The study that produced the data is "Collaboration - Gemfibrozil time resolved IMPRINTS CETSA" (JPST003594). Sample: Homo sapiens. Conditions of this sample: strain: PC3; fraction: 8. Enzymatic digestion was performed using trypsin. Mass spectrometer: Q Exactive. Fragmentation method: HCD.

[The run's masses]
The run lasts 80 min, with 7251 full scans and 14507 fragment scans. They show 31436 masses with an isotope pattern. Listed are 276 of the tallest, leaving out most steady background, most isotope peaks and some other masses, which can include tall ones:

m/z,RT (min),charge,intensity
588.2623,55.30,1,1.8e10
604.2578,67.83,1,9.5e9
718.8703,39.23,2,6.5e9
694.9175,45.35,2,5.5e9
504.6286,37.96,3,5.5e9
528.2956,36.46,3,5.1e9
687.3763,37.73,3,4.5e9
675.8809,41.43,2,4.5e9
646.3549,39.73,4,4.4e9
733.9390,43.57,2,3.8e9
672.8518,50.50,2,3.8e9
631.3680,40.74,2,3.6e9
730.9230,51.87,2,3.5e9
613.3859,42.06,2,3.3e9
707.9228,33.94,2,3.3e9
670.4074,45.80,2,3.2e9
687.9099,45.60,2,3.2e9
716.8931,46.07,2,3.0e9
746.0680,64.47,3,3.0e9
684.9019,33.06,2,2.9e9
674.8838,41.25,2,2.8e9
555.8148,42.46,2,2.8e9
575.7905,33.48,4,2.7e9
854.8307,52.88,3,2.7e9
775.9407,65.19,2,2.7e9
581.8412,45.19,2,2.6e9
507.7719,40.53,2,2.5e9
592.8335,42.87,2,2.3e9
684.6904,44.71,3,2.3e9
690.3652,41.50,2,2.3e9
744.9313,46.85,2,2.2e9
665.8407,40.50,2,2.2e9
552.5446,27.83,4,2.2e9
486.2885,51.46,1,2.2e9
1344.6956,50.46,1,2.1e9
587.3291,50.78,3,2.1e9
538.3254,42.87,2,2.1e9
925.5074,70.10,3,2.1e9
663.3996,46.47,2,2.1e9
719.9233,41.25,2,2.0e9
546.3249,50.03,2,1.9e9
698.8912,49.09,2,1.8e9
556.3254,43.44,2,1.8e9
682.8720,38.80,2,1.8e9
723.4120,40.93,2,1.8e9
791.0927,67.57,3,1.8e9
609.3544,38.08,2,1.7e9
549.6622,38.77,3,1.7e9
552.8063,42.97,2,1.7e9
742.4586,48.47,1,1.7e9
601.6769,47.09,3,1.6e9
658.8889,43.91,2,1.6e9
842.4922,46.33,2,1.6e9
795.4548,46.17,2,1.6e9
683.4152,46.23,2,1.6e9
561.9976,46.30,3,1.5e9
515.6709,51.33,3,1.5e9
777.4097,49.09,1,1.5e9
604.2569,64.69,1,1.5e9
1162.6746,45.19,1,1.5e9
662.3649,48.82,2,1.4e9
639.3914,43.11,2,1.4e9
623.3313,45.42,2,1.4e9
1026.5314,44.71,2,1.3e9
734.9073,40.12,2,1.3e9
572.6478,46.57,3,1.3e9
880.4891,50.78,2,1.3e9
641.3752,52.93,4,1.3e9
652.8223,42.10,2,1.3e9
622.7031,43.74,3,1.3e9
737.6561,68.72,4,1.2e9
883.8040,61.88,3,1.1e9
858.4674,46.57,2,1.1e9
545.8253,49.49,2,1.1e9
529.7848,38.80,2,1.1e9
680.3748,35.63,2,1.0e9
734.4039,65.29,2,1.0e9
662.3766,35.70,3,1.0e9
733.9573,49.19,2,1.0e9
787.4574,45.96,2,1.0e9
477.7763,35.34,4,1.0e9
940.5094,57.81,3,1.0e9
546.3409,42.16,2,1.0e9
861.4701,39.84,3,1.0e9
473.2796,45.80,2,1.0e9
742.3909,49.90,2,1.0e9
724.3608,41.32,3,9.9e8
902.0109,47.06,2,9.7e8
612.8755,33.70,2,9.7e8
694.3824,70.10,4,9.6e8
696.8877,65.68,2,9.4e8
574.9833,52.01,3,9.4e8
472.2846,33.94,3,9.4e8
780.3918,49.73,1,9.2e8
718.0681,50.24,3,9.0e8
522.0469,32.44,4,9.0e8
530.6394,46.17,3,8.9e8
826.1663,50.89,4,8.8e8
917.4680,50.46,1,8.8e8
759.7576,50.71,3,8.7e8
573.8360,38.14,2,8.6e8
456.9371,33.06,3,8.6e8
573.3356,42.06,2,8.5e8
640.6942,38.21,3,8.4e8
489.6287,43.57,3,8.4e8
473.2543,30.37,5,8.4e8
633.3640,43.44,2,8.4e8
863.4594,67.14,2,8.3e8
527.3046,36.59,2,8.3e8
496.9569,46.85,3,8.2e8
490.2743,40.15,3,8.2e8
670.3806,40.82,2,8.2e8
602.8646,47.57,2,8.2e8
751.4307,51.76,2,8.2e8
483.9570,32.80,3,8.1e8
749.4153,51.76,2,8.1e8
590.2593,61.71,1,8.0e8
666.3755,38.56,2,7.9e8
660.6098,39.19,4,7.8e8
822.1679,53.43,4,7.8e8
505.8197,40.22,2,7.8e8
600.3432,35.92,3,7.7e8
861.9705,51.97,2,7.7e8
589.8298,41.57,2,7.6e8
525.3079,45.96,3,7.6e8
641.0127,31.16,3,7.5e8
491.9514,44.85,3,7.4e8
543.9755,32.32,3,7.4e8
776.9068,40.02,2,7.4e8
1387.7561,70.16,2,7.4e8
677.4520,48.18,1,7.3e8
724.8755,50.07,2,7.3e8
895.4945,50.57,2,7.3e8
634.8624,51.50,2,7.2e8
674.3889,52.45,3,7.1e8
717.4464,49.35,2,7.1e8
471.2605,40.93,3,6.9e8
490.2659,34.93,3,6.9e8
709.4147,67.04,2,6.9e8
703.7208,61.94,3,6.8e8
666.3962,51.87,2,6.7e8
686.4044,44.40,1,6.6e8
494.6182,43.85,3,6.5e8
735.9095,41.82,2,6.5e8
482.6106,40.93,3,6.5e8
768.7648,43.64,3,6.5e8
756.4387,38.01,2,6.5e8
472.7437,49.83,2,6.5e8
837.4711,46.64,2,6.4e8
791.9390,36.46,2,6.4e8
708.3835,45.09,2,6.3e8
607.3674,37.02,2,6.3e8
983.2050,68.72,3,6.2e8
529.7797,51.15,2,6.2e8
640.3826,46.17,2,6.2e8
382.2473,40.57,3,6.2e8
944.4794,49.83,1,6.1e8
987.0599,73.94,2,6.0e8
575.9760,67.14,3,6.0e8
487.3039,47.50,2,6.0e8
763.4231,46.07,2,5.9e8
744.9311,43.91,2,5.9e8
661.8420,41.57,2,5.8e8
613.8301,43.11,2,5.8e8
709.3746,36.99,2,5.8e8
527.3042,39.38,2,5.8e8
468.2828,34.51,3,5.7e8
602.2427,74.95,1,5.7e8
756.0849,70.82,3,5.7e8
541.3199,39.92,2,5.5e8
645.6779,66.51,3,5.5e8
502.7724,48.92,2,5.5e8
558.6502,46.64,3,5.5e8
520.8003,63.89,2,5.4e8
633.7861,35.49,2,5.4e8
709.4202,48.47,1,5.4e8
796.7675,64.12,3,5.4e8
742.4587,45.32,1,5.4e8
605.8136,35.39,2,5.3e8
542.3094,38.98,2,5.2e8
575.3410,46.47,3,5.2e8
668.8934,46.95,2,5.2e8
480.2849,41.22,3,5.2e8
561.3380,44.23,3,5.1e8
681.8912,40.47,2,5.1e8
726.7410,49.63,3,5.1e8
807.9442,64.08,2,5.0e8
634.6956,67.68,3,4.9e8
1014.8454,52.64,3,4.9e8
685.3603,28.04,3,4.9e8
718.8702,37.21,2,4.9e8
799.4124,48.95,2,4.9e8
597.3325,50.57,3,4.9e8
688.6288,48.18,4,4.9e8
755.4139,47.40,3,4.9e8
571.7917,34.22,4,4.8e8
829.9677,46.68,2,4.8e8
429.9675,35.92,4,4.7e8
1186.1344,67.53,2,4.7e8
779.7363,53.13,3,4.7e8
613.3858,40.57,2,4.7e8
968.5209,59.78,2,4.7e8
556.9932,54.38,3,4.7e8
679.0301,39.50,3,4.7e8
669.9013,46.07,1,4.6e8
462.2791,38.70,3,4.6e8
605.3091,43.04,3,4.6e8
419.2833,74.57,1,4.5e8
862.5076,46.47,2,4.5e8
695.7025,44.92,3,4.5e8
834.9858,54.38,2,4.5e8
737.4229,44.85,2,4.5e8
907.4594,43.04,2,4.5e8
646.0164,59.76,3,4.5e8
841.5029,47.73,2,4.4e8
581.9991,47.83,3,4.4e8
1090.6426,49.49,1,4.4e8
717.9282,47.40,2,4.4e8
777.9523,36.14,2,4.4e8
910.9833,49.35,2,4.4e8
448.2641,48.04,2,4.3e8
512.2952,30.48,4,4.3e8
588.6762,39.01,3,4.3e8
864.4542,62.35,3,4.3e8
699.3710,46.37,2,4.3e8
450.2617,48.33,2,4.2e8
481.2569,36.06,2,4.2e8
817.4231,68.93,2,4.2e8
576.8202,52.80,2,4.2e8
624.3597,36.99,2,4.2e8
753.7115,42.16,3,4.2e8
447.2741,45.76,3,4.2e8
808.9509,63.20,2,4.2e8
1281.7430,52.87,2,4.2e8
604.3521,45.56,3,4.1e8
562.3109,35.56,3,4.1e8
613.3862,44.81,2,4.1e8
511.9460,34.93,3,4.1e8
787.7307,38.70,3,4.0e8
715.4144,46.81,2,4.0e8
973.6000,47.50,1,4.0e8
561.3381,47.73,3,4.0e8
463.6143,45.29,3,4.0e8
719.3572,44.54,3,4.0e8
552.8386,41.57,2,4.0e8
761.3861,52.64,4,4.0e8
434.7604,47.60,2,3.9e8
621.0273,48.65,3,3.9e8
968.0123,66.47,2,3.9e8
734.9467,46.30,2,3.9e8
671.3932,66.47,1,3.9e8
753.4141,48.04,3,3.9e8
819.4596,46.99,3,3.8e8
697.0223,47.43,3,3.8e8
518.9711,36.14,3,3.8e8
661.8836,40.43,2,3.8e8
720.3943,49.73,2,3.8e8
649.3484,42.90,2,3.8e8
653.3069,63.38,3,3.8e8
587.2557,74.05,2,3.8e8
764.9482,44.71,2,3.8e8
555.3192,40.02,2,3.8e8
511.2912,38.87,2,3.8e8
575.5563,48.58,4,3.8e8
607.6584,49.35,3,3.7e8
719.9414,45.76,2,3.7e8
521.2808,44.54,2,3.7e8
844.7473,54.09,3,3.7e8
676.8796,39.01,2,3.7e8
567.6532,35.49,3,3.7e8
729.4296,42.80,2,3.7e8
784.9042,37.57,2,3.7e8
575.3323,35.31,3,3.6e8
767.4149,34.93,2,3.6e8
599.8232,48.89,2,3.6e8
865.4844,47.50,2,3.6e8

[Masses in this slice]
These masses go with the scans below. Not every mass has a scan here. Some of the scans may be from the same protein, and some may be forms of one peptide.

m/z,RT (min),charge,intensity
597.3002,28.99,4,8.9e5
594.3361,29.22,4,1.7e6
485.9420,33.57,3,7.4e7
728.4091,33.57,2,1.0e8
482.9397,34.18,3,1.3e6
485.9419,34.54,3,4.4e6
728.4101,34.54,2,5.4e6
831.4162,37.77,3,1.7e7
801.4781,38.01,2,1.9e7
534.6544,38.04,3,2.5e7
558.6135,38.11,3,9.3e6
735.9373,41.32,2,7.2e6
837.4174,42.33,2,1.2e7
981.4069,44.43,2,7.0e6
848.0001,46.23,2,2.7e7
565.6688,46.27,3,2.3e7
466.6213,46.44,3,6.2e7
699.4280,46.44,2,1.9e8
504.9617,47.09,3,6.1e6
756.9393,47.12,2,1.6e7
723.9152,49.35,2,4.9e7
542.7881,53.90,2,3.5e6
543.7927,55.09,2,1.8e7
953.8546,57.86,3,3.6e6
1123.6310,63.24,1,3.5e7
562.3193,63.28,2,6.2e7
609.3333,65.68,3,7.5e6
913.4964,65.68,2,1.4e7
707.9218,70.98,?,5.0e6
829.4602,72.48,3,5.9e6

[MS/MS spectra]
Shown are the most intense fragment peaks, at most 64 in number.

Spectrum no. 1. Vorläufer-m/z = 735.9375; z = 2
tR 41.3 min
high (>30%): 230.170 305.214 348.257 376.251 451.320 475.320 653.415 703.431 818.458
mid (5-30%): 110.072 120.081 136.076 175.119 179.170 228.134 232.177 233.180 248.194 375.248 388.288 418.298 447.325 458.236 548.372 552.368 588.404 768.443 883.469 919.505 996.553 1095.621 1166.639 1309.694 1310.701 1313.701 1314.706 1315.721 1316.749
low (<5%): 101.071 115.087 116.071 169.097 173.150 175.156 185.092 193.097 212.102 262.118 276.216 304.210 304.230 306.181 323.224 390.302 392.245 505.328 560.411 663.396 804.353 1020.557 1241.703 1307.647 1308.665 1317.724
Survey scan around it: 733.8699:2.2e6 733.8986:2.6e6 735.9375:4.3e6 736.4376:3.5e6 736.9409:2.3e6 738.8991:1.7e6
Peptide: [TMTpro]-AVIDDTTK[TMTpro]
Chance of being right: 99%
Explained peaks: intact tag = 305.214 | a1 = 348.257 | b1 = 376.251 | a2 = 447.325 | y1 = 451.320 | b2 = 475.320 | y2 = 552.368 | a3 = 560.411 | b3 = 588.404 | y3 = 653.415 | b4 = 703.431 | y4 = 768.443 | b5 = 818.458 | y5 = 883.469 | b6 = 919.505 | y6 = 996.553 | b7 = 1020.557 | y7 = 1095.621

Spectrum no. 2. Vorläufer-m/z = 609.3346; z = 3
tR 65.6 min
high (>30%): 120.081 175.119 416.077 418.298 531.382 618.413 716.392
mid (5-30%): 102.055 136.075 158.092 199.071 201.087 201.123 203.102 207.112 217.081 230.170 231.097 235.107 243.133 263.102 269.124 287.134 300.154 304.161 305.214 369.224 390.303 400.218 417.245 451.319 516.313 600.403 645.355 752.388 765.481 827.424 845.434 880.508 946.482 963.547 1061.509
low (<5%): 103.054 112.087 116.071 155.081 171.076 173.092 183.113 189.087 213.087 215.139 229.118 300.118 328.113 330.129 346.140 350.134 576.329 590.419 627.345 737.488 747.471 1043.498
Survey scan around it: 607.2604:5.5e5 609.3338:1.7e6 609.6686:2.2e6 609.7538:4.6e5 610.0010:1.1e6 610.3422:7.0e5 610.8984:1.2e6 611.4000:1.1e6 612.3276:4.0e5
Peptide: [TMTpro]-ILSFDTEAEVLER
Chance of being right: 99%
Explained peaks: imm(E) = 102.055 | imm(R-NH3) = 112.087 | imm(F) = 120.081 | y1-NH3 = 158.092 | internal EA-CO = 173.092 | y1 = 175.119 | internal LS-H2O = 183.113 | internal DT-CO = 189.087 | internal DT-H2O = 199.071 | internal EA = 201.087 | internal LS = 201.123 | internal TE-CO = 203.102 | internal SF-CO = 207.112 | internal TE-H2O = 213.087 | internal LE-CO = 215.139 | internal DT = 217.081 | internal EV = 229.118 | internal TE = 231.097 | internal SF = 235.107 | internal LE = 243.133 | internal FD = 263.102 | y2-NH3 = 287.134 | internal AEV = 300.154 | y2 = 304.161 | intact tag = 305.214 | internal EAE = 330.129 | internal SFD = 350.134 | a1 = 390.303 | y3-NH3 = 400.218 | y3 = 417.245 | b1 = 418.298 | y4 = 516.313 | b2 = 531.382 | a3 = 590.419 | b3-H2O = 600.403 | b3 = 618.413 | y5-H2O = 627.345 | y5 = 645.355 | y6 = 716.392 | a4 = 737.488 | b4-H2O = 747.471 | b4 = 765.481 | y7-H2O = 827.424 | y7 = 845.434 | b5 = 880.508 | y8 = 946.482 | b6-H2O = 963.547 | y9-H2O = 1043.498 | y9 = 1061.509

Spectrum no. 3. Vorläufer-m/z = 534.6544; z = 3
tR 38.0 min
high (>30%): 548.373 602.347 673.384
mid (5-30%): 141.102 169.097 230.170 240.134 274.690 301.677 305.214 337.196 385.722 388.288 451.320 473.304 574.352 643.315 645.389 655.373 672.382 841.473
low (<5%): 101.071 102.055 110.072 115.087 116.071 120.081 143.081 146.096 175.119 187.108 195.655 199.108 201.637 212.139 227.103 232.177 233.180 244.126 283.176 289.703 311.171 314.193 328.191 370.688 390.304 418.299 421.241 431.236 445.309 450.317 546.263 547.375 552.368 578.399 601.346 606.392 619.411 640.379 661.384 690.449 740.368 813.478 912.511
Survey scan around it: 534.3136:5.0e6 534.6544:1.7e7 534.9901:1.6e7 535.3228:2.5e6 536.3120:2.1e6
Peptide: [TMTpro]-PAEAPAAAAPK[TMTpro]
Chance of being right: 99%
Explained peaks: imm(E) = 102.055 | internal AA-CO = 115.087 | internal AP-CO = 141.102 | internal AA = 143.081 | internal AP = 169.097 | internal APA = 240.134 | y2²⁺ = 274.690 | intact tag = 305.214 | internal APAA = 311.171 | a2 = 445.309 | y1 = 451.320 | b2 = 473.304 | y2 = 548.373 | a3 = 574.352 | b3 = 602.347 | y3 = 619.411 | a4 = 645.389 | b4-H2O = 655.373 | b4 = 673.384 | y4 = 690.449 | a6 = 813.478 | b6 = 841.473 | b7 = 912.511

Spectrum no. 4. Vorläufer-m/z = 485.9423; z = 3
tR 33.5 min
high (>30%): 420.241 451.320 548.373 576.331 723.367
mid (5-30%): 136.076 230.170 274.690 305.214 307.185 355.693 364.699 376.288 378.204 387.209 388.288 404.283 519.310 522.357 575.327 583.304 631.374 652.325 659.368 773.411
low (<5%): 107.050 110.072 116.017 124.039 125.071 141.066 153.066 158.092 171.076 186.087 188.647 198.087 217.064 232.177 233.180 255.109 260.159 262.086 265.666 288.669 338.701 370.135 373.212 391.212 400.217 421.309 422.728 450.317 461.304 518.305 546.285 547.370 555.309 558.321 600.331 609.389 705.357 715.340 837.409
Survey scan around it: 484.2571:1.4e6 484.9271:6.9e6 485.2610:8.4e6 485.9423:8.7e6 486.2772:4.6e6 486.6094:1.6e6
Peptide: [TMTpro]-VDGM[Oxidation]NAPK[TMTpro]
Chance of being right: 99%
Explained peaks: internal NA-CO = 158.092 | internal NA = 186.087 | internal M[Oxidation]N = 262.086 | y2²⁺ = 274.690 | intact tag = 305.214 | a1 = 376.288 | b1 = 404.283 | y1 = 451.320 | b2 = 519.310 | y2 = 548.373 | b3-H2O = 558.321 | b3 = 576.331 | b4-CH4SO = 659.368 | b4-H2O = 705.357 | b4 = 723.367 | b5-CH4SO = 773.411 | b5 = 837.409

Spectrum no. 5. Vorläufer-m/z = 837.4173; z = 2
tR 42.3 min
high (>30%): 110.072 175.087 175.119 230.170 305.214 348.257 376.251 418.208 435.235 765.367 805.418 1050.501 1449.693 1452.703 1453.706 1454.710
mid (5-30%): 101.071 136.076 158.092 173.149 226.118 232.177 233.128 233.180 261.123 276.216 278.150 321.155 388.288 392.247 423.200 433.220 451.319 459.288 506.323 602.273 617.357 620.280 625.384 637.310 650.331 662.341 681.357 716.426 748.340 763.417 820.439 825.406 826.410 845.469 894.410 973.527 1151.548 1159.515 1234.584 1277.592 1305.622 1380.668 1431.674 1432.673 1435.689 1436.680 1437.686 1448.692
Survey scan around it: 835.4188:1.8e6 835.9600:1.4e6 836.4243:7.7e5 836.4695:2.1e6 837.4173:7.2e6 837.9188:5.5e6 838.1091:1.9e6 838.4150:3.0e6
Peptide: [TMTpro]-AM[Oxidation]TGVEQW[Oxidation]PYR
Chance of being right: 75%
Explained peaks: imm(Q) = 101.071 | imm(Y) = 136.076 | y1-NH3 = 158.092 | y1 = 175.119 | intact tag = 305.214 | y2-NH3 = 321.155 | a1 = 348.257 | b1 = 376.251 | y3-NH3 = 418.208 | y3 = 435.235 | b2-CH4SO = 459.288 | b4-CH4SO = 617.357 | y4-NH3 = 620.280 | y4 = 637.310 | b4 = 681.357 | b5-CH4SO = 716.426 | y5-NH3 = 748.340 | y5 = 765.367 | p-CH4SO²⁺ = 805.418 | b6-CH4SO = 845.469 | y6 = 894.410 | b7-CH4SO = 973.527 | y8 = 1050.501 | y9 = 1151.548 | y10-CH4SO = 1234.584

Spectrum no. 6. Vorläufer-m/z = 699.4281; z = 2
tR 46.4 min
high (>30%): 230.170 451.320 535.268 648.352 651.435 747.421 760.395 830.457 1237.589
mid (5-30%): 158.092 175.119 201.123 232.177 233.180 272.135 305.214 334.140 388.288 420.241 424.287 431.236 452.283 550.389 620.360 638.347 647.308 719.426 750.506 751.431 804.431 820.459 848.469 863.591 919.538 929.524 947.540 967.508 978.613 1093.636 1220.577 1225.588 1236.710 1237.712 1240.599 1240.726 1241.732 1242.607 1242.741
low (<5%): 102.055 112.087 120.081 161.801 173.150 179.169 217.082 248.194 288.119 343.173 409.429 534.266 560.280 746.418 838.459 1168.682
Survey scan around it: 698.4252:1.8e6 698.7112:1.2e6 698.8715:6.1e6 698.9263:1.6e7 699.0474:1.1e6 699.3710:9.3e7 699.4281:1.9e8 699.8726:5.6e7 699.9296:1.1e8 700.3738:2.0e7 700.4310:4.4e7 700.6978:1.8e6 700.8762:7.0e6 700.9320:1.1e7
Peptide: [TMTpro]-DDLVTVK[TMTpro]
Chance of being right: 99%
Explained peaks: internal VT = 201.123 | intact tag = 305.214 | b1 = 420.241 | y1 = 451.320 | b2 = 535.268 | y2 = 550.389 | a3 = 620.360 | b3 = 648.352 | y3 = 651.435 | a4 = 719.426 | b4 = 747.421 | y4 = 750.506 | b5-H2O = 830.457 | b5 = 848.469 | y5 = 863.591 | a6 = 919.538 | b6-H2O = 929.524 | b6 = 947.540 | y6 = 978.613
Probable co-eluting peptide: [TMTpro]-FADLSEAANR, charge 2, m/z 699.37; its peaks: y1 = 175.119 | y4 = 431.236 | y5 = 560.280 | b3 = 638.347 | y6 = 647.308 | b4 = 751.431 | y7 = 760.395 | b5 = 838.459 | b6 = 967.508

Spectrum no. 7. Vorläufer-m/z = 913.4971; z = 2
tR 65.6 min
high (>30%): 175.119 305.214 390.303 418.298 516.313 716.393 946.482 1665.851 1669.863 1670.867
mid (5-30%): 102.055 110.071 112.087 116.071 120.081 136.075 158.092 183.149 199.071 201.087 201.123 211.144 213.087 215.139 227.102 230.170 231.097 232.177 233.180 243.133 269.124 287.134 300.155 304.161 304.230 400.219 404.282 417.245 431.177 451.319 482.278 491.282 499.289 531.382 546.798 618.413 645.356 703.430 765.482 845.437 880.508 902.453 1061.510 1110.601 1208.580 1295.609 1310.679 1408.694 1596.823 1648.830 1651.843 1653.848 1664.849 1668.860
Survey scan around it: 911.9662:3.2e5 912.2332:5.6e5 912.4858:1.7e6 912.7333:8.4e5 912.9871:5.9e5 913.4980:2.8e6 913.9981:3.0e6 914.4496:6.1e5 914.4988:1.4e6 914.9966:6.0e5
The same neutral mass as scan 2, in a different charge state and at about the same time. Recurring here: scan 2's y2, y3, y4, y5, y6, y7, y8 and y9.
Peptide: [TMTpro]-ILSFDTEAEVLER
Chance of being right: 99%
Explained peaks: imm(E) = 102.055 | imm(R-NH3) = 112.087 | imm(F) = 120.081 | y1-NH3 = 158.092 | y1 = 175.119 | internal EA = 201.087 | internal LS = 201.123 | internal TE-H2O = 213.087 | internal LE-CO = 215.139 | internal TE = 231.097 | internal LE = 243.133 | y2-NH3 = 287.134 | internal AEV = 300.155 | y2 = 304.161 | intact tag = 305.214 | a1 = 390.303 | y3-NH3 = 400.219 | y3 = 417.245 | b1 = 418.298 | internal TEAE = 431.177 | y4-NH3 = 499.289 | y4 = 516.313 | b2 = 531.382 | b3 = 618.413 | y5 = 645.356 | y6 = 716.393 | b4 = 765.482 | y7 = 845.437 | b5 = 880.508 | y8 = 946.482 | y9 = 1061.510 | b7 = 1110.601 | y10 = 1208.580 | y11 = 1295.609 | b9 = 1310.679 | y12 = 1408.694

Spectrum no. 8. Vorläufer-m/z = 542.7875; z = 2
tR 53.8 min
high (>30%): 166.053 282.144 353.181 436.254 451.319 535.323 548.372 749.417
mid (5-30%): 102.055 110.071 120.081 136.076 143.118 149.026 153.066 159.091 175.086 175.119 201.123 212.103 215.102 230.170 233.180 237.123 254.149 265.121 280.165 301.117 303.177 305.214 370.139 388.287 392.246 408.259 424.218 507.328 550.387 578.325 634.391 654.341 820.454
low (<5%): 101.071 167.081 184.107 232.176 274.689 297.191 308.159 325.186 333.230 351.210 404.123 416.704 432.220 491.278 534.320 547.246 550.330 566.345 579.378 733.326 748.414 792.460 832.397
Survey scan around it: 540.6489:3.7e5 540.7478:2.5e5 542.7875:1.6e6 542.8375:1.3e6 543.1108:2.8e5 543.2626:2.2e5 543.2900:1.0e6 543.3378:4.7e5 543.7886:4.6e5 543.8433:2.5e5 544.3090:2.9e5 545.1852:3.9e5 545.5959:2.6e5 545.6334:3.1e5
Peptide: [TMTpro]-MVVDAVM[Oxidation]
Chance of being right: 99%
Explained peaks: y1-CH4SO = 102.055 | y1 = 166.053 | y2-CH4SO = 201.123 | internal VD = 215.102 | y2 = 265.121 | intact tag = 305.214 | a1 = 408.259 | b1 = 436.254 | a2 = 507.328 | b2 = 535.323 | b3 = 634.391 | b4 = 749.417 | a5 = 792.460 | b5 = 820.454

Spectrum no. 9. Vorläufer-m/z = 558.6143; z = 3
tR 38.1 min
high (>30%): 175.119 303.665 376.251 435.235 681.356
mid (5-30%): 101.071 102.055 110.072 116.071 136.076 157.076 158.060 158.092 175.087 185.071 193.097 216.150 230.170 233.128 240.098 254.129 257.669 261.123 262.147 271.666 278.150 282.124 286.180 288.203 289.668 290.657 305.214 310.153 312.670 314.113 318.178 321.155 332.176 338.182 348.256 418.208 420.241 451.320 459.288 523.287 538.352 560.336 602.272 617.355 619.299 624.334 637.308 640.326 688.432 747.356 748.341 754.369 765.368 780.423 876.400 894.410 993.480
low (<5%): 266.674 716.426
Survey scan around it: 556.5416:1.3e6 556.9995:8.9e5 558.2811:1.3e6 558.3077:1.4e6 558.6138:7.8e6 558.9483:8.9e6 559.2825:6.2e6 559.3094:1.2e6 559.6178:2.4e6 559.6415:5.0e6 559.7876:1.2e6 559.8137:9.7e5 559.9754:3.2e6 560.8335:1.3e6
Peptide: [TMTpro]-AM[Oxidation]TGVEQW[Oxidation]PYR
Chance of being right: 90%
Explained peaks: imm(Q) = 101.071 | imm(E) = 102.055 | imm(Y) = 136.076 | y1-NH3 = 158.092 | y1 = 175.119 | internal PY-CO = 233.128 | internal PY = 261.123 | intact tag = 305.214 | y2-NH3 = 321.155 | y2 = 338.182 | a1 = 348.256 | b1 = 376.251 | y3-NH3 = 418.208 | y3 = 435.235 | b2-CH4SO = 459.288 | b2 = 523.287 | b3-CH4SO = 560.336 | b4-CH4SO = 617.355 | y4-H2O = 619.299 | b3 = 624.334 | y4 = 637.308 | b4 = 681.356 | b5-CH4SO = 716.426 | y5-NH3 = 748.341 | y5 = 765.368 | b5 = 780.423 | y6-H2O = 876.400 | y6 = 894.410 | y7 = 993.480

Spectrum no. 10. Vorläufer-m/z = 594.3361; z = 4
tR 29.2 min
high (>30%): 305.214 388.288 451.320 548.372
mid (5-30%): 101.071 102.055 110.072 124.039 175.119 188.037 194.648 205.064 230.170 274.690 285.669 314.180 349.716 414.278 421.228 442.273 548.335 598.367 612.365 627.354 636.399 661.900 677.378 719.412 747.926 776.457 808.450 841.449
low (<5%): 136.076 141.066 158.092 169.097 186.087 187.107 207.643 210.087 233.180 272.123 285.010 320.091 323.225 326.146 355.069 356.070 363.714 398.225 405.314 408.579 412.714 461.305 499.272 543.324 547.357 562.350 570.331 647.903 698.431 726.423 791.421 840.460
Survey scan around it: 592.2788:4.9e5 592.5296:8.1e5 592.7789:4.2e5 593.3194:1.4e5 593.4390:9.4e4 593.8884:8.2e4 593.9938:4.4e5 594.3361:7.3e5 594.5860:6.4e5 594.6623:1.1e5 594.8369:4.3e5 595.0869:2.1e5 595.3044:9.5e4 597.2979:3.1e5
Relative to scan 4, the neutral mass is about 918.51 Da heavier. The peaks in common include scan 4's y1, y2 and y2²⁺.
Peptide: K[TMTpro]DENK[TMTpro]VDGM[Oxidation]NAPK[TMTpro]
Chance of being right: 85%
Competing matches: [TMTpro]-KDENK[TMTpro]VDGM[Oxidation]NAPK[TMTpro] (10%)
Explained peaks (top candidate): imm(E) = 102.055 | internal VDG = 272.123 | y2²⁺ = 274.690 | intact tag = 305.214 | internal DGM[Oxidation] = 320.091 | a1 = 405.314 | b5³⁺ = 408.579 | y1 = 451.320 | b2 = 548.335 | y2 = 548.372 | b5²⁺ = 612.365 | b6²⁺ = 661.900 | b3 = 677.378 | b7²⁺ = 719.412 | b8²⁺ = 747.926 | b4 = 791.421

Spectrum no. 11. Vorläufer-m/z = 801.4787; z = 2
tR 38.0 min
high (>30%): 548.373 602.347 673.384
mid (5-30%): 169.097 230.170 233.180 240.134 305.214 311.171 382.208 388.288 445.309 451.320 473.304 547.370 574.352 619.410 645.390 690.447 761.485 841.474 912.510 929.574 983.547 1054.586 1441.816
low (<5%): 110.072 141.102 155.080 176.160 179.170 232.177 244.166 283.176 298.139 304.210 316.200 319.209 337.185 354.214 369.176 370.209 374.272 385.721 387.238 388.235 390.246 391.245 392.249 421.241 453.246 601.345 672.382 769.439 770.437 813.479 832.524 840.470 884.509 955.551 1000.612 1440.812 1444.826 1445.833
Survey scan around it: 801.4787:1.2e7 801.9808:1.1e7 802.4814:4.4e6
The same neutral mass as scan 3, at another charge and at about the same time. The peaks in common include that scan's b3, b4, b6, b7, y1, y2, y3 and y4.
Peptide: [TMTpro]-PAEAPAAAAPK[TMTpro]
Chance of being right: 99%
Explained peaks: internal AP-CO = 141.102 | internal AP = 169.097 | internal APA = 240.134 | internal EAP = 298.139 | intact tag = 305.214 | internal APAA = 311.171 | internal AEAP = 369.176 | a1 = 374.272 | internal PAAAA = 382.208 | a2 = 445.309 | y1 = 451.320 | b2 = 473.304 | y2 = 548.373 | a3 = 574.352 | b3 = 602.347 | y3 = 619.410 | a4 = 645.390 | b4 = 673.384 | y4 = 690.447 | y5 = 761.485 | b5 = 770.437 | a6 = 813.479 | y6 = 832.524 | b6 = 841.474 | b7 = 912.510 | y7 = 929.574 | a8 = 955.551 | b8 = 983.547 | y8 = 1000.612 | b9 = 1054.586

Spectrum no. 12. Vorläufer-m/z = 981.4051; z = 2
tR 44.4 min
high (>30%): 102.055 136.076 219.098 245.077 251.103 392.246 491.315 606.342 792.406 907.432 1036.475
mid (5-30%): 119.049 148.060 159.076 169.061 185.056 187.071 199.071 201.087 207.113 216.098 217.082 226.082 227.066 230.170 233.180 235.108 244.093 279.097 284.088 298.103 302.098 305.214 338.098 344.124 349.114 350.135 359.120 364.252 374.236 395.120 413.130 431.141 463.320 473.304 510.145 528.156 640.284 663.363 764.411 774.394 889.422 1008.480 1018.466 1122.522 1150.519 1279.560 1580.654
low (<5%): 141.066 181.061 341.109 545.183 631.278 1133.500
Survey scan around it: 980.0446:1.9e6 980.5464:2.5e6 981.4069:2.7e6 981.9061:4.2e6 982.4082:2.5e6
Peptide: [TMTpro]-SVDGEDENEGEDYAE
Chance of being right: 99%
Explained peaks: imm(E) = 102.055 | imm(Y) = 136.076 | y1 = 148.060 | internal GE-CO = 159.076 | internal GE-H2O = 169.061 | internal GE = 187.071 | y2-H2O = 201.087 | internal YA-CO = 207.113 | internal EN-CO = 216.098 | internal ED-CO = 217.082 | y2 = 219.098 | internal EN-H2O = 226.082 | internal ED-H2O = 227.066 | internal YA = 235.108 | internal EN = 244.093 | internal ED = 245.077 | internal DY-CO = 251.103 | internal DY = 279.097 | internal DGE-H2O = 284.088 | internal DGE = 302.098 | intact tag = 305.214 | internal DEN-H2O = 341.109 | internal DYA = 350.135 | internal DEN = 359.120 | a1 = 364.252 | b1 = 392.246 | internal GEDE = 431.141 | a2 = 463.320 | b2-H2O = 473.304 | b2 = 491.315 | b3 = 606.342 | b4 = 663.363 | a5 = 764.411 | b5-H2O = 774.394 | b5 = 792.406 | b6-H2O = 889.422 | b6 = 907.432 | a7 = 1008.480 | b7-H2O = 1018.466 | b7 = 1036.475 | a8 = 1122.522 | b8-NH3 = 1133.500 | b8 = 1150.519 | b9 = 1279.560 | b12 = 1580.654

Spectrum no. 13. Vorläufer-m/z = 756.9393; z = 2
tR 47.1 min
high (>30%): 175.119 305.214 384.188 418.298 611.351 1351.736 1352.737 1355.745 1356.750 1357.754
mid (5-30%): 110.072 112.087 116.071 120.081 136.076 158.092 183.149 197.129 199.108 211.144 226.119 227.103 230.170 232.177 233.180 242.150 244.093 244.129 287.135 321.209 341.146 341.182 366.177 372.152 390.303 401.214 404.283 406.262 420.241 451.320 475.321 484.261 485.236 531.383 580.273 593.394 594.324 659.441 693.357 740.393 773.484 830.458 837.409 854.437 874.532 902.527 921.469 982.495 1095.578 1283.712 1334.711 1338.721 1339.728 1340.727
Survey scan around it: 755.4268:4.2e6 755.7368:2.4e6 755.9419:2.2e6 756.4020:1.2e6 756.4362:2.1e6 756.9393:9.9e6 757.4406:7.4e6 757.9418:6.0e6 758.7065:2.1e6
Peptide: [TMTpro]-ILQNEPLPER
Chance of being right: 99%
Explained peaks: imm(R-NH3) = 112.087 | y1-NH3 = 158.092 | y1 = 175.119 | internal PL-CO = 183.149 | internal EP-CO = 199.108 | internal PL = 211.144 | internal EP = 227.103 | internal LQ = 242.150 | internal NE = 244.093 | y2-NH3 = 287.135 | intact tag = 305.214 | internal NEP = 341.146 | internal QNE = 372.152 | y3-NH3 = 384.188 | a1 = 390.303 | y3 = 401.214 | b1 = 418.298 | internal LQNE = 485.236 | b2 = 531.383 | y5-NH3 = 594.324 | y5 = 611.351 | b3 = 659.441 | y6 = 740.393 | b4 = 773.484 | y7-NH3 = 837.409 | y7 = 854.437 | a5 = 874.532 | b5 = 902.527 | y8 = 982.495 | y9 = 1095.578

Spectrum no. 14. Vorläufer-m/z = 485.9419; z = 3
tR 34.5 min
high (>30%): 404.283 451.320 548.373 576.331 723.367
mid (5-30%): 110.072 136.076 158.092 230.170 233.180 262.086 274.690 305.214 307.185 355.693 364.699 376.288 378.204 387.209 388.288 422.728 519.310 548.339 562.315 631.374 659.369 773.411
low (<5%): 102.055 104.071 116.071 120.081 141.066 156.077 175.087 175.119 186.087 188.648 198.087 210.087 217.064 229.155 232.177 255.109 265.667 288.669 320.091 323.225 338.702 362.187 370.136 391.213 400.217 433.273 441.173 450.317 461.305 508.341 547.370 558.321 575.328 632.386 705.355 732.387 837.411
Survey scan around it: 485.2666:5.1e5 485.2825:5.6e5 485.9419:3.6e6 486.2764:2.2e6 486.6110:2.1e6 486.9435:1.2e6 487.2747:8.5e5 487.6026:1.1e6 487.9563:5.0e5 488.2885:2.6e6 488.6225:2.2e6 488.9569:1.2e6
The same precursor as scan 4. The peaks in common include that scan's b1, b2, b3, b4, b5, y1, y2 and y2²⁺.
Peptide: [TMTpro]-VDGM[Oxidation]NAPK[TMTpro]
Chance of being right: 99%
Explained peaks: internal NA-CO = 158.092 | internal NA = 186.087 | internal M[Oxidation]N = 262.086 | y2²⁺ = 274.690 | intact tag = 305.214 | internal DGM[Oxidation] = 320.091 | a1 = 376.288 | b1 = 404.283 | y1 = 451.320 | b2 = 519.310 | a3 = 548.339 | y2 = 548.373 | b3-H2O = 558.321 | b3 = 576.331 | b4-CH4SO = 659.369 | b4-H2O = 705.355 | b4 = 723.367 | b5-CH4SO = 773.411 | b5 = 837.411

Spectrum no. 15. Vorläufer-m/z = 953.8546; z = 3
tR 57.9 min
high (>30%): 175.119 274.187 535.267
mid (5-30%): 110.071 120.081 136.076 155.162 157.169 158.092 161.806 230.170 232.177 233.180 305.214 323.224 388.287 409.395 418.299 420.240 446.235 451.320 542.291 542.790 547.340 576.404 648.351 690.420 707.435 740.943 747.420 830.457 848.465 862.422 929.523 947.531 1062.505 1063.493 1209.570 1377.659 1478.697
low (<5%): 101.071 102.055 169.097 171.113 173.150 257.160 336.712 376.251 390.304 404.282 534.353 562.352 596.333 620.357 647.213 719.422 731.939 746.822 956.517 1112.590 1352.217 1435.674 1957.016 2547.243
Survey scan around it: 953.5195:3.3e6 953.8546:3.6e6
Peptide: [TMTpro]-DDLVTVK[TMTpro]TPAFAESVTEGDVR as its M+2 isotope
Chance of being right: 99%
Explained peaks: imm(E) = 102.055 | imm(F) = 120.081 | y1-NH3 = 158.092 | internal PA = 169.097 | y1 = 175.119 | y2-NH3 = 257.160 | y2 = 274.187 | intact tag = 305.214 | b1 = 420.240 | y4 = 446.235 | internal K[TMTpro]T = 534.353 | b2 = 535.267 | a3 = 620.357 | b3 = 648.351 | b7²⁺ = 690.420 | a4 = 719.422 | b8-H2O²⁺ = 731.939 | b8²⁺ = 740.943 | b4 = 747.420 | b5-H2O = 830.457 | b5 = 848.465 | y8 = 862.422 | b6-H2O = 929.523 | b6 = 947.531 | y10 = 1062.505 | y11 = 1209.570 | y13 = 1377.659 | y14 = 1478.697

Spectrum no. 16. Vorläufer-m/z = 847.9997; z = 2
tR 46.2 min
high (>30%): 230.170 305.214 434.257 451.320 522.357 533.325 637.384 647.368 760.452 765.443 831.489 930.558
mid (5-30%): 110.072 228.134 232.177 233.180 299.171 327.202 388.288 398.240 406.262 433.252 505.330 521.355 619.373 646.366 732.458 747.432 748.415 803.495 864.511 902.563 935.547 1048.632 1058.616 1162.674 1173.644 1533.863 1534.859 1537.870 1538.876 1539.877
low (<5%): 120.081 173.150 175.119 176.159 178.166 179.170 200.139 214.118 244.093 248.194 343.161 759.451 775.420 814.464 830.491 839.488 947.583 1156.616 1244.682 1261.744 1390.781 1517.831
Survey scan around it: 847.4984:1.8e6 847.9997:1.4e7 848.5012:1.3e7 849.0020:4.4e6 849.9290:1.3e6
Peptide: [TMTpro]-EVNLAVQN[Deamidated]AK[TMTpro]
Chance of being right: 99%
Explained peaks: internal NL-CO = 200.139 | internal VN = 214.118 | internal NL = 228.134 | internal QN[Deamidated] = 244.093 | internal NLA = 299.171 | intact tag = 305.214 | internal VNL = 327.202 | internal VQN[Deamidated] = 343.161 | internal VNLA = 398.240 | a1 = 406.262 | b1 = 434.257 | y1 = 451.320 | a2 = 505.330 | y2 = 522.357 | b2 = 533.325 | a3 = 619.373 | y3 = 637.384 | b3 = 647.368 | a4 = 732.458 | y4-H2O = 747.432 | y4-NH3 = 748.415 | b4 = 760.452 | y4 = 765.443 | a5 = 803.495 | b5-NH3 = 814.464 | b5 = 831.489 | p-NH3²⁺ = 839.488 | y5 = 864.511 | a6 = 902.563 | b6 = 930.558 | y6 = 935.547 | y7 = 1048.632 | b7 = 1058.616 | b8-NH3 = 1156.616 | y8 = 1162.674 | b8 = 1173.644 | b9 = 1244.682 | y9 = 1261.744

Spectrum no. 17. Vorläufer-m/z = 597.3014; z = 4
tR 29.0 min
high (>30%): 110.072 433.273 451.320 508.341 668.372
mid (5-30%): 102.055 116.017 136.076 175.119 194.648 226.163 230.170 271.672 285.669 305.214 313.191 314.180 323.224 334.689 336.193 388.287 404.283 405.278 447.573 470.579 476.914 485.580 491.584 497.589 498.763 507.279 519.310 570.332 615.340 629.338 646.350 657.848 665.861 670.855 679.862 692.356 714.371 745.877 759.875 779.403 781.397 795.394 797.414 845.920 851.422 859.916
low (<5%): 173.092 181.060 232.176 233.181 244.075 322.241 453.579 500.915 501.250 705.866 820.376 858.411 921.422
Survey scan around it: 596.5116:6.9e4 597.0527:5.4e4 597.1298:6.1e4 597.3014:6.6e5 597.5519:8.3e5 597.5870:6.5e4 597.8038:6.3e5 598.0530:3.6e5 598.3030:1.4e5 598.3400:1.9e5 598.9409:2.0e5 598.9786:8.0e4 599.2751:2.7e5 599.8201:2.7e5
Peptide: [TMTpro]-QHTGERPFTC[Carbamidomethyl]AEC[Carbamidomethyl]GK[TMTpro]
Chance of being right: 99%
Explained peaks: imm(E) = 102.055 | imm(H) = 110.072 | y1²⁺ = 226.163 | b2²⁺ = 285.669 | intact tag = 305.214 | y3²⁺ = 334.689 | b3²⁺ = 336.193 | a1 = 405.278 | b1 = 433.273 | y1 = 451.320 | b9³⁺ = 453.579 | b6-NH3²⁺ = 498.763 | b6²⁺ = 507.279 | y2 = 508.341 | b2 = 570.332 | b8²⁺ = 629.338 | y3 = 668.372 | b9-H2O²⁺ = 670.855 | b9²⁺ = 679.862 | b10²⁺ = 759.875 | y4-H2O = 779.403 | b11²⁺ = 795.394 | y4 = 797.414 | y5-NH3 = 851.422 | y12²⁺ = 858.411 | b12²⁺ = 859.916

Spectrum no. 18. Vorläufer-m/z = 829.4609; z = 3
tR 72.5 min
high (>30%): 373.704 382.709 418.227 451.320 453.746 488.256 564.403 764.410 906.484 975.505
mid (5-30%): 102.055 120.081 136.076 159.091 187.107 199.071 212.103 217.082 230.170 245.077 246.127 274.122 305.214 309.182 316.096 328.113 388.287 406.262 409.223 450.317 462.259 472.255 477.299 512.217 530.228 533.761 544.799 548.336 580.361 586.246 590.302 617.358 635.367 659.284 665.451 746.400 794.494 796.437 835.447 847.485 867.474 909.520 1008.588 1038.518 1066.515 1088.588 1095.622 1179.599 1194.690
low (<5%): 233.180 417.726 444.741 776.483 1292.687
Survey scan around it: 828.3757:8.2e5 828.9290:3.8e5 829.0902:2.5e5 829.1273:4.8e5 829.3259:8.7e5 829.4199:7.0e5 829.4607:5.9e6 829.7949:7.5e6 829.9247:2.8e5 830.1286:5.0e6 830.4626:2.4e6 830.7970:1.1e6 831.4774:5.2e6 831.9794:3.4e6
Peptide: [TMTpro]-TAASEAAC[Carbamidomethyl]LIVSVDETIK[TMTpro]
Chance of being right: 99%
Explained peaks: imm(E) = 102.055 | internal VS = 187.107 | internal SE-H2O = 199.071 | internal SE = 217.082 | internal DE = 245.077 | internal C[Carbamidomethyl]L-CO = 246.127 | internal C[Carbamidomethyl]L = 274.122 | intact tag = 305.214 | b1 = 406.262 | y1 = 451.320 | b2 = 477.299 | b3 = 548.336 | y2 = 564.403 | b4-H2O = 617.358 | b4 = 635.367 | y3 = 665.451 | b5-H2O = 746.400 | b5 = 764.410 | y4-H2O = 776.483 | y4 = 794.494 | b6 = 835.447 | b7 = 906.484 | y5 = 909.520 | y6 = 1008.588 | a8 = 1038.518 | b8 = 1066.515 | y7 = 1095.622 | b9 = 1179.599 | y8 = 1194.690 | b10 = 1292.687

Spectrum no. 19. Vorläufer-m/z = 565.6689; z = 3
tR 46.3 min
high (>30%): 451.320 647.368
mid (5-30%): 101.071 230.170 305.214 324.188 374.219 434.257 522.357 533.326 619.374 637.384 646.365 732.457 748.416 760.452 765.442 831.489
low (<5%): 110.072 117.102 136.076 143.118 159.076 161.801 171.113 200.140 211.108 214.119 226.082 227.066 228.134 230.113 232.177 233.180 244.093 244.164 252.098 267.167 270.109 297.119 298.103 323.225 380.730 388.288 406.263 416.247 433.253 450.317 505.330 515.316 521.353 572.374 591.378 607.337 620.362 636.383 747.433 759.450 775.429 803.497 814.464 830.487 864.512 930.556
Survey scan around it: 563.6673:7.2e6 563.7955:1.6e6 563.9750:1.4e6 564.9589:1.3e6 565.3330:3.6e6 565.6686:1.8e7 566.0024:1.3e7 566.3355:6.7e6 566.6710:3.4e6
Same neutral mass as scan 16, at another charge and at about the same time. Shared peaks include scan 16's b4, b5, b6, y1, y2, y3, y4 and y5.
Peptide: [TMTpro]-EVNLAVQN[Deamidated]AK[TMTpro]
Chance of being right: 99%
Explained peaks: imm(Q) = 101.071 | internal AV-CO = 143.118 | internal AV = 171.113 | internal NL-CO = 200.140 | internal VN = 214.119 | internal NL = 228.134 | internal QN[Deamidated] = 244.093 | intact tag = 305.214 | a1 = 406.263 | b1 = 434.257 | y1 = 451.320 | a2 = 505.330 | b2-H2O = 515.316 | y2 = 522.357 | b2 = 533.326 | a3 = 619.374 | y3-NH3 = 620.362 | y3 = 637.384 | b3 = 647.368 | a4 = 732.457 | y4-H2O = 747.433 | y4-NH3 = 748.416 | b4 = 760.452 | y4 = 765.442 | a5 = 803.497 | b5-NH3 = 814.464 | b5 = 831.489 | y5 = 864.512 | b6 = 930.556

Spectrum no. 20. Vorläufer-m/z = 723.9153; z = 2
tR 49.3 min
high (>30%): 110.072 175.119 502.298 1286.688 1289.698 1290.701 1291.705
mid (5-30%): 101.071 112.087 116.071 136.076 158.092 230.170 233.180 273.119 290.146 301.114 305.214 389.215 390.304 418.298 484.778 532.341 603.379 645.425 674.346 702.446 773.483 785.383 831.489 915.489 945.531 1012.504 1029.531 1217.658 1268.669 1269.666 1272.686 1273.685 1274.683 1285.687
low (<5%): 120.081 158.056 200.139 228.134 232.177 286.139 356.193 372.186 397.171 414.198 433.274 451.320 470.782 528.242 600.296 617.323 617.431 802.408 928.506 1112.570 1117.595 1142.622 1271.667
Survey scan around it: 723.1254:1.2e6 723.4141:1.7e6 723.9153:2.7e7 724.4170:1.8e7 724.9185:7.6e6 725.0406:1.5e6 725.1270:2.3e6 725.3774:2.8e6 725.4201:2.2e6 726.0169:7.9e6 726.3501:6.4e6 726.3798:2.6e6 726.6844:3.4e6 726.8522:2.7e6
Peptide: [TMTpro]-INLQGDIVDR
Chance of being right: 99%
Explained peaks: imm(Q) = 101.071 | imm(R-NH3) = 112.087 | y1-NH3 = 158.092 | y1 = 175.119 | internal NL-CO = 200.139 | internal NL = 228.134 | y2-NH3 = 273.119 | internal GDI = 286.139 | y2 = 290.146 | internal QGD = 301.114 | intact tag = 305.214 | internal NLQ = 356.193 | y3-NH3 = 372.186 | y3 = 389.215 | a1 = 390.304 | internal LQGD = 414.198 | b1 = 418.298 | y4 = 502.298 | b2 = 532.341 | y5-NH3 = 600.296 | y5 = 617.323 | a3 = 617.431 | b3 = 645.425 | y6 = 674.346 | b4 = 773.483 | y7-NH3 = 785.383 | y7 = 802.408 | y8 = 915.489 | b6-NH3 = 928.506 | b6 = 945.531 | y9-NH3 = 1012.504 | y9 = 1029.531

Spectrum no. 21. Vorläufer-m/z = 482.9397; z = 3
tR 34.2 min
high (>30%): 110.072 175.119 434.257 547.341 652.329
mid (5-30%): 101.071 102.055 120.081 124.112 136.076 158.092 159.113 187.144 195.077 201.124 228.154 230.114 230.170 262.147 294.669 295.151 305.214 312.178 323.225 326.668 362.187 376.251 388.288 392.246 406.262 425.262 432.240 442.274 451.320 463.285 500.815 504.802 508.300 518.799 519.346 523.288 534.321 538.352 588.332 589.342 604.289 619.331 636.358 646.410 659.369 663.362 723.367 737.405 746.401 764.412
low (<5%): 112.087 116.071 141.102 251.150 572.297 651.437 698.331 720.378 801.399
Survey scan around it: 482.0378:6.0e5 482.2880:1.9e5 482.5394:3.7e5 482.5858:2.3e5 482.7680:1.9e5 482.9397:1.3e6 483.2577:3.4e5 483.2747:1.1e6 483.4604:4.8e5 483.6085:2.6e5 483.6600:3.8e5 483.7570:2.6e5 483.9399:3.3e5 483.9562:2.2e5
Peptide: [TMTpro]-ELVTQM[Oxidation]IHR
Chance of being right: 99%
Explained peaks: imm(Q) = 101.071 | imm(E) = 102.055 | imm(H) = 110.072 | imm(R-NH3) = 112.087 | y1-NH3 = 158.092 | y1 = 175.119 | y2-NH3 = 295.151 | intact tag = 305.214 | y2 = 312.178 | a1 = 406.262 | y3 = 425.262 | b1 = 434.257 | y4-CH4SO = 508.300 | a2 = 519.346 | b2 = 547.341 | y4 = 572.297 | y5-CH4SO = 636.358 | b3 = 646.410 | y6-CH4SO = 737.405 | y6 = 801.399

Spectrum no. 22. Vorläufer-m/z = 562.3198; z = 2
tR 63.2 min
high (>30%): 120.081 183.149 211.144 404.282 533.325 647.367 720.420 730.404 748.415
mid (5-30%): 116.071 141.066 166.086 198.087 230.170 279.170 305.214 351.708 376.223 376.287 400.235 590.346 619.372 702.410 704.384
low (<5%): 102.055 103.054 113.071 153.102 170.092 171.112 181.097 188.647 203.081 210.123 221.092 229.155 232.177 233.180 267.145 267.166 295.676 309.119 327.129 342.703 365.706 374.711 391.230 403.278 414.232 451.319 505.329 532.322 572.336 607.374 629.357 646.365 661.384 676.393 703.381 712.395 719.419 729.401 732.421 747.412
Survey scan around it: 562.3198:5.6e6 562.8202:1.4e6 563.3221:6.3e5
Peptide: [TMTpro]-VEGGTPLF
Chance of being right: 99%
Explained peaks: imm(E) = 102.055 | imm(F) = 120.081 | y1 = 166.086 | internal PL-CO = 183.149 | internal PL = 211.144 | y2 = 279.170 | intact tag = 305.214 | y3 = 376.223 | a1 = 376.287 | b1 = 404.282 | a2 = 505.329 | b2 = 533.325 | b3-H2O = 572.336 | b3 = 590.346 | a4 = 619.372 | b4-H2O = 629.357 | b4 = 647.367 | a5 = 720.420 | b5-H2O = 730.404 | b5 = 748.415

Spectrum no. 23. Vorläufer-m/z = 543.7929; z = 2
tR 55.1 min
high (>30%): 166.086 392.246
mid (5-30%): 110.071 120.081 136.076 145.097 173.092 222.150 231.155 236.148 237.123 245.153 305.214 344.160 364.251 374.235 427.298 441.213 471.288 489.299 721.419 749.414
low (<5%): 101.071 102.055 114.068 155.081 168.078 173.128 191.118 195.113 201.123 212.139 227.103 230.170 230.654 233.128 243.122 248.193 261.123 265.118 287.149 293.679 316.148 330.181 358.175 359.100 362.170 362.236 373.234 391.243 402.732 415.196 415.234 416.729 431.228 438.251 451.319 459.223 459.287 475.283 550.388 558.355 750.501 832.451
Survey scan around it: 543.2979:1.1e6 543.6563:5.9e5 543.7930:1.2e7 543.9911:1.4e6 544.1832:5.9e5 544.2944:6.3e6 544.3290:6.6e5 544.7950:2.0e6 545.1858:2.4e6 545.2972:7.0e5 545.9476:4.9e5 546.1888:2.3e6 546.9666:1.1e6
Peptide: [TMTpro]-SPPYTAF
Chance of being right: 95%
Explained peaks: imm(F) = 120.081 | imm(Y) = 136.076 | internal TA-CO = 145.097 | internal TA-H2O = 155.081 | y1 = 166.086 | internal TA = 173.092 | internal PP = 195.113 | internal PY-CO = 233.128 | y2 = 237.123 | internal PY = 261.123 | internal YT = 265.118 | intact tag = 305.214 | internal PYT-H2O = 344.160 | internal PPY = 358.175 | internal PYT = 362.170 | a1 = 364.251 | b1 = 392.246 | internal PPYT = 459.223 | b2-H2O = 471.288 | b2 = 489.299 | a3 = 558.355 | a4 = 721.419 | b4 = 749.414 | b5-H2O = 832.451

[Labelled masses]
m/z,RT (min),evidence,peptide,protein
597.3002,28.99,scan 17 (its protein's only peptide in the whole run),[TMTpro]-QHTGERPFTC[Carbamidomethyl]AEC[Carbamidomethyl]GK[TMTpro],REPIN1 (rests on one peptide)
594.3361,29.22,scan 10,K[TMTpro]DENK[TMTpro]VDGM[Oxidation]NAPK[TMTpro] (site uncertain),EIF4B
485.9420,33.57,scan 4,[TMTpro]-VDGM[Oxidation]NAPK[TMTpro],EIF4B
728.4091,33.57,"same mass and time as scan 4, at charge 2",[TMTpro]-VDGM[Oxidation]NAPK[TMTpro],EIF4B
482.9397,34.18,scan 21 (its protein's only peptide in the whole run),[TMTpro]-ELVTQM[Oxidation]IHR,PIK3R4 (rests on one peptide)
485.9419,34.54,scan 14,[TMTpro]-VDGM[Oxidation]NAPK[TMTpro],EIF4B
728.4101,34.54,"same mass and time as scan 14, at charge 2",[TMTpro]-VDGM[Oxidation]NAPK[TMTpro],EIF4B
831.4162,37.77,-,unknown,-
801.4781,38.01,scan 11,[TMTpro]-PAEAPAAAAPK[TMTpro],DLST
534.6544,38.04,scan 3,[TMTpro]-PAEAPAAAAPK[TMTpro],DLST
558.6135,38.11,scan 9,[TMTpro]-AM[Oxidation]TGVEQW[Oxidation]PYR,CCT3
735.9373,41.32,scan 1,[TMTpro]-AVIDDTTK[TMTpro],DLST
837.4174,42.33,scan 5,[TMTpro]-AM[Oxidation]TGVEQW[Oxidation]PYR (uncertain),"CCT3, if the peptide is right"
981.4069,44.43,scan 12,[TMTpro]-SVDGEDENEGEDYAE,EIF4B
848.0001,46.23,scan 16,[TMTpro]-EVNLAVQN[Deamidated]AK[TMTpro],ALDH9A1
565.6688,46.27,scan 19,[TMTpro]-EVNLAVQN[Deamidated]AK[TMTpro],ALDH9A1
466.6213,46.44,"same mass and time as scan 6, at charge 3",[TMTpro]-DDLVTVK[TMTpro],DLST
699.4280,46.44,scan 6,[TMTpro]-DDLVTVK[TMTpro],DLST
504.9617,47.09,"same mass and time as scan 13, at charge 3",[TMTpro]-ILQNEPLPER,STAU1
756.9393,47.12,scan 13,[TMTpro]-ILQNEPLPER,STAU1
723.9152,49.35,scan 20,[TMTpro]-INLQGDIVDR,ADD1
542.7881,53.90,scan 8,[TMTpro]-MVVDAVM[Oxidation],CCT7
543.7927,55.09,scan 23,[TMTpro]-SPPYTAF,EIF4B
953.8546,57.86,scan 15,[TMTpro]-DDLVTVK[TMTpro]TPAFAESVTEGDVR as its M+2 isotope,DLST
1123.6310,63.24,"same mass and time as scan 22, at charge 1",[TMTpro]-VEGGTPLF,DLST
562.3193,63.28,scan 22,[TMTpro]-VEGGTPLF,DLST
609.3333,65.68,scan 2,[TMTpro]-ILSFDTEAEVLER,ALDH9A1
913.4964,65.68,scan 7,[TMTpro]-ILSFDTEAEVLER,ALDH9A1
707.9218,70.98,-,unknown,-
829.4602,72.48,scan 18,[TMTpro]-TAASEAAC[Carbamidomethyl]LIVSVDETIK[TMTpro],CCT7

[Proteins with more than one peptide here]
- Scans 1, 3, 6, 11, 15 and 22: 5 peptides of Dihydrolipoyllysine-residue succinyltransferase component of 2-oxoglutarate dehydrogenase complex, mitochondrial (DLST, P36957). These scans cover residues 68-88, 134-141, 155-165 and 300-307 of its 453 residues.
- Scans 2, 7, 16 and 19: 2 peptides of 4-trimethylaminobutyraldehyde dehydrogenase (ALDH9A1, P49189). These scans cover residues 50-59 and 399-411 of its 494 residues.
- Scans 4, 10, 12, 14 and 23: 4 peptides of Eukaryotic translation initiation factor 4B (EIF4B, P23588). These scans cover residues 93-99, 525-537 and 597-611 of its 611 residues.
- Scans 8 and 18: 2 peptides of T-complex protein 1 subunit eta (CCT7, Q99832). These scans cover residues 178-184 and 504-521 of its 543 residues.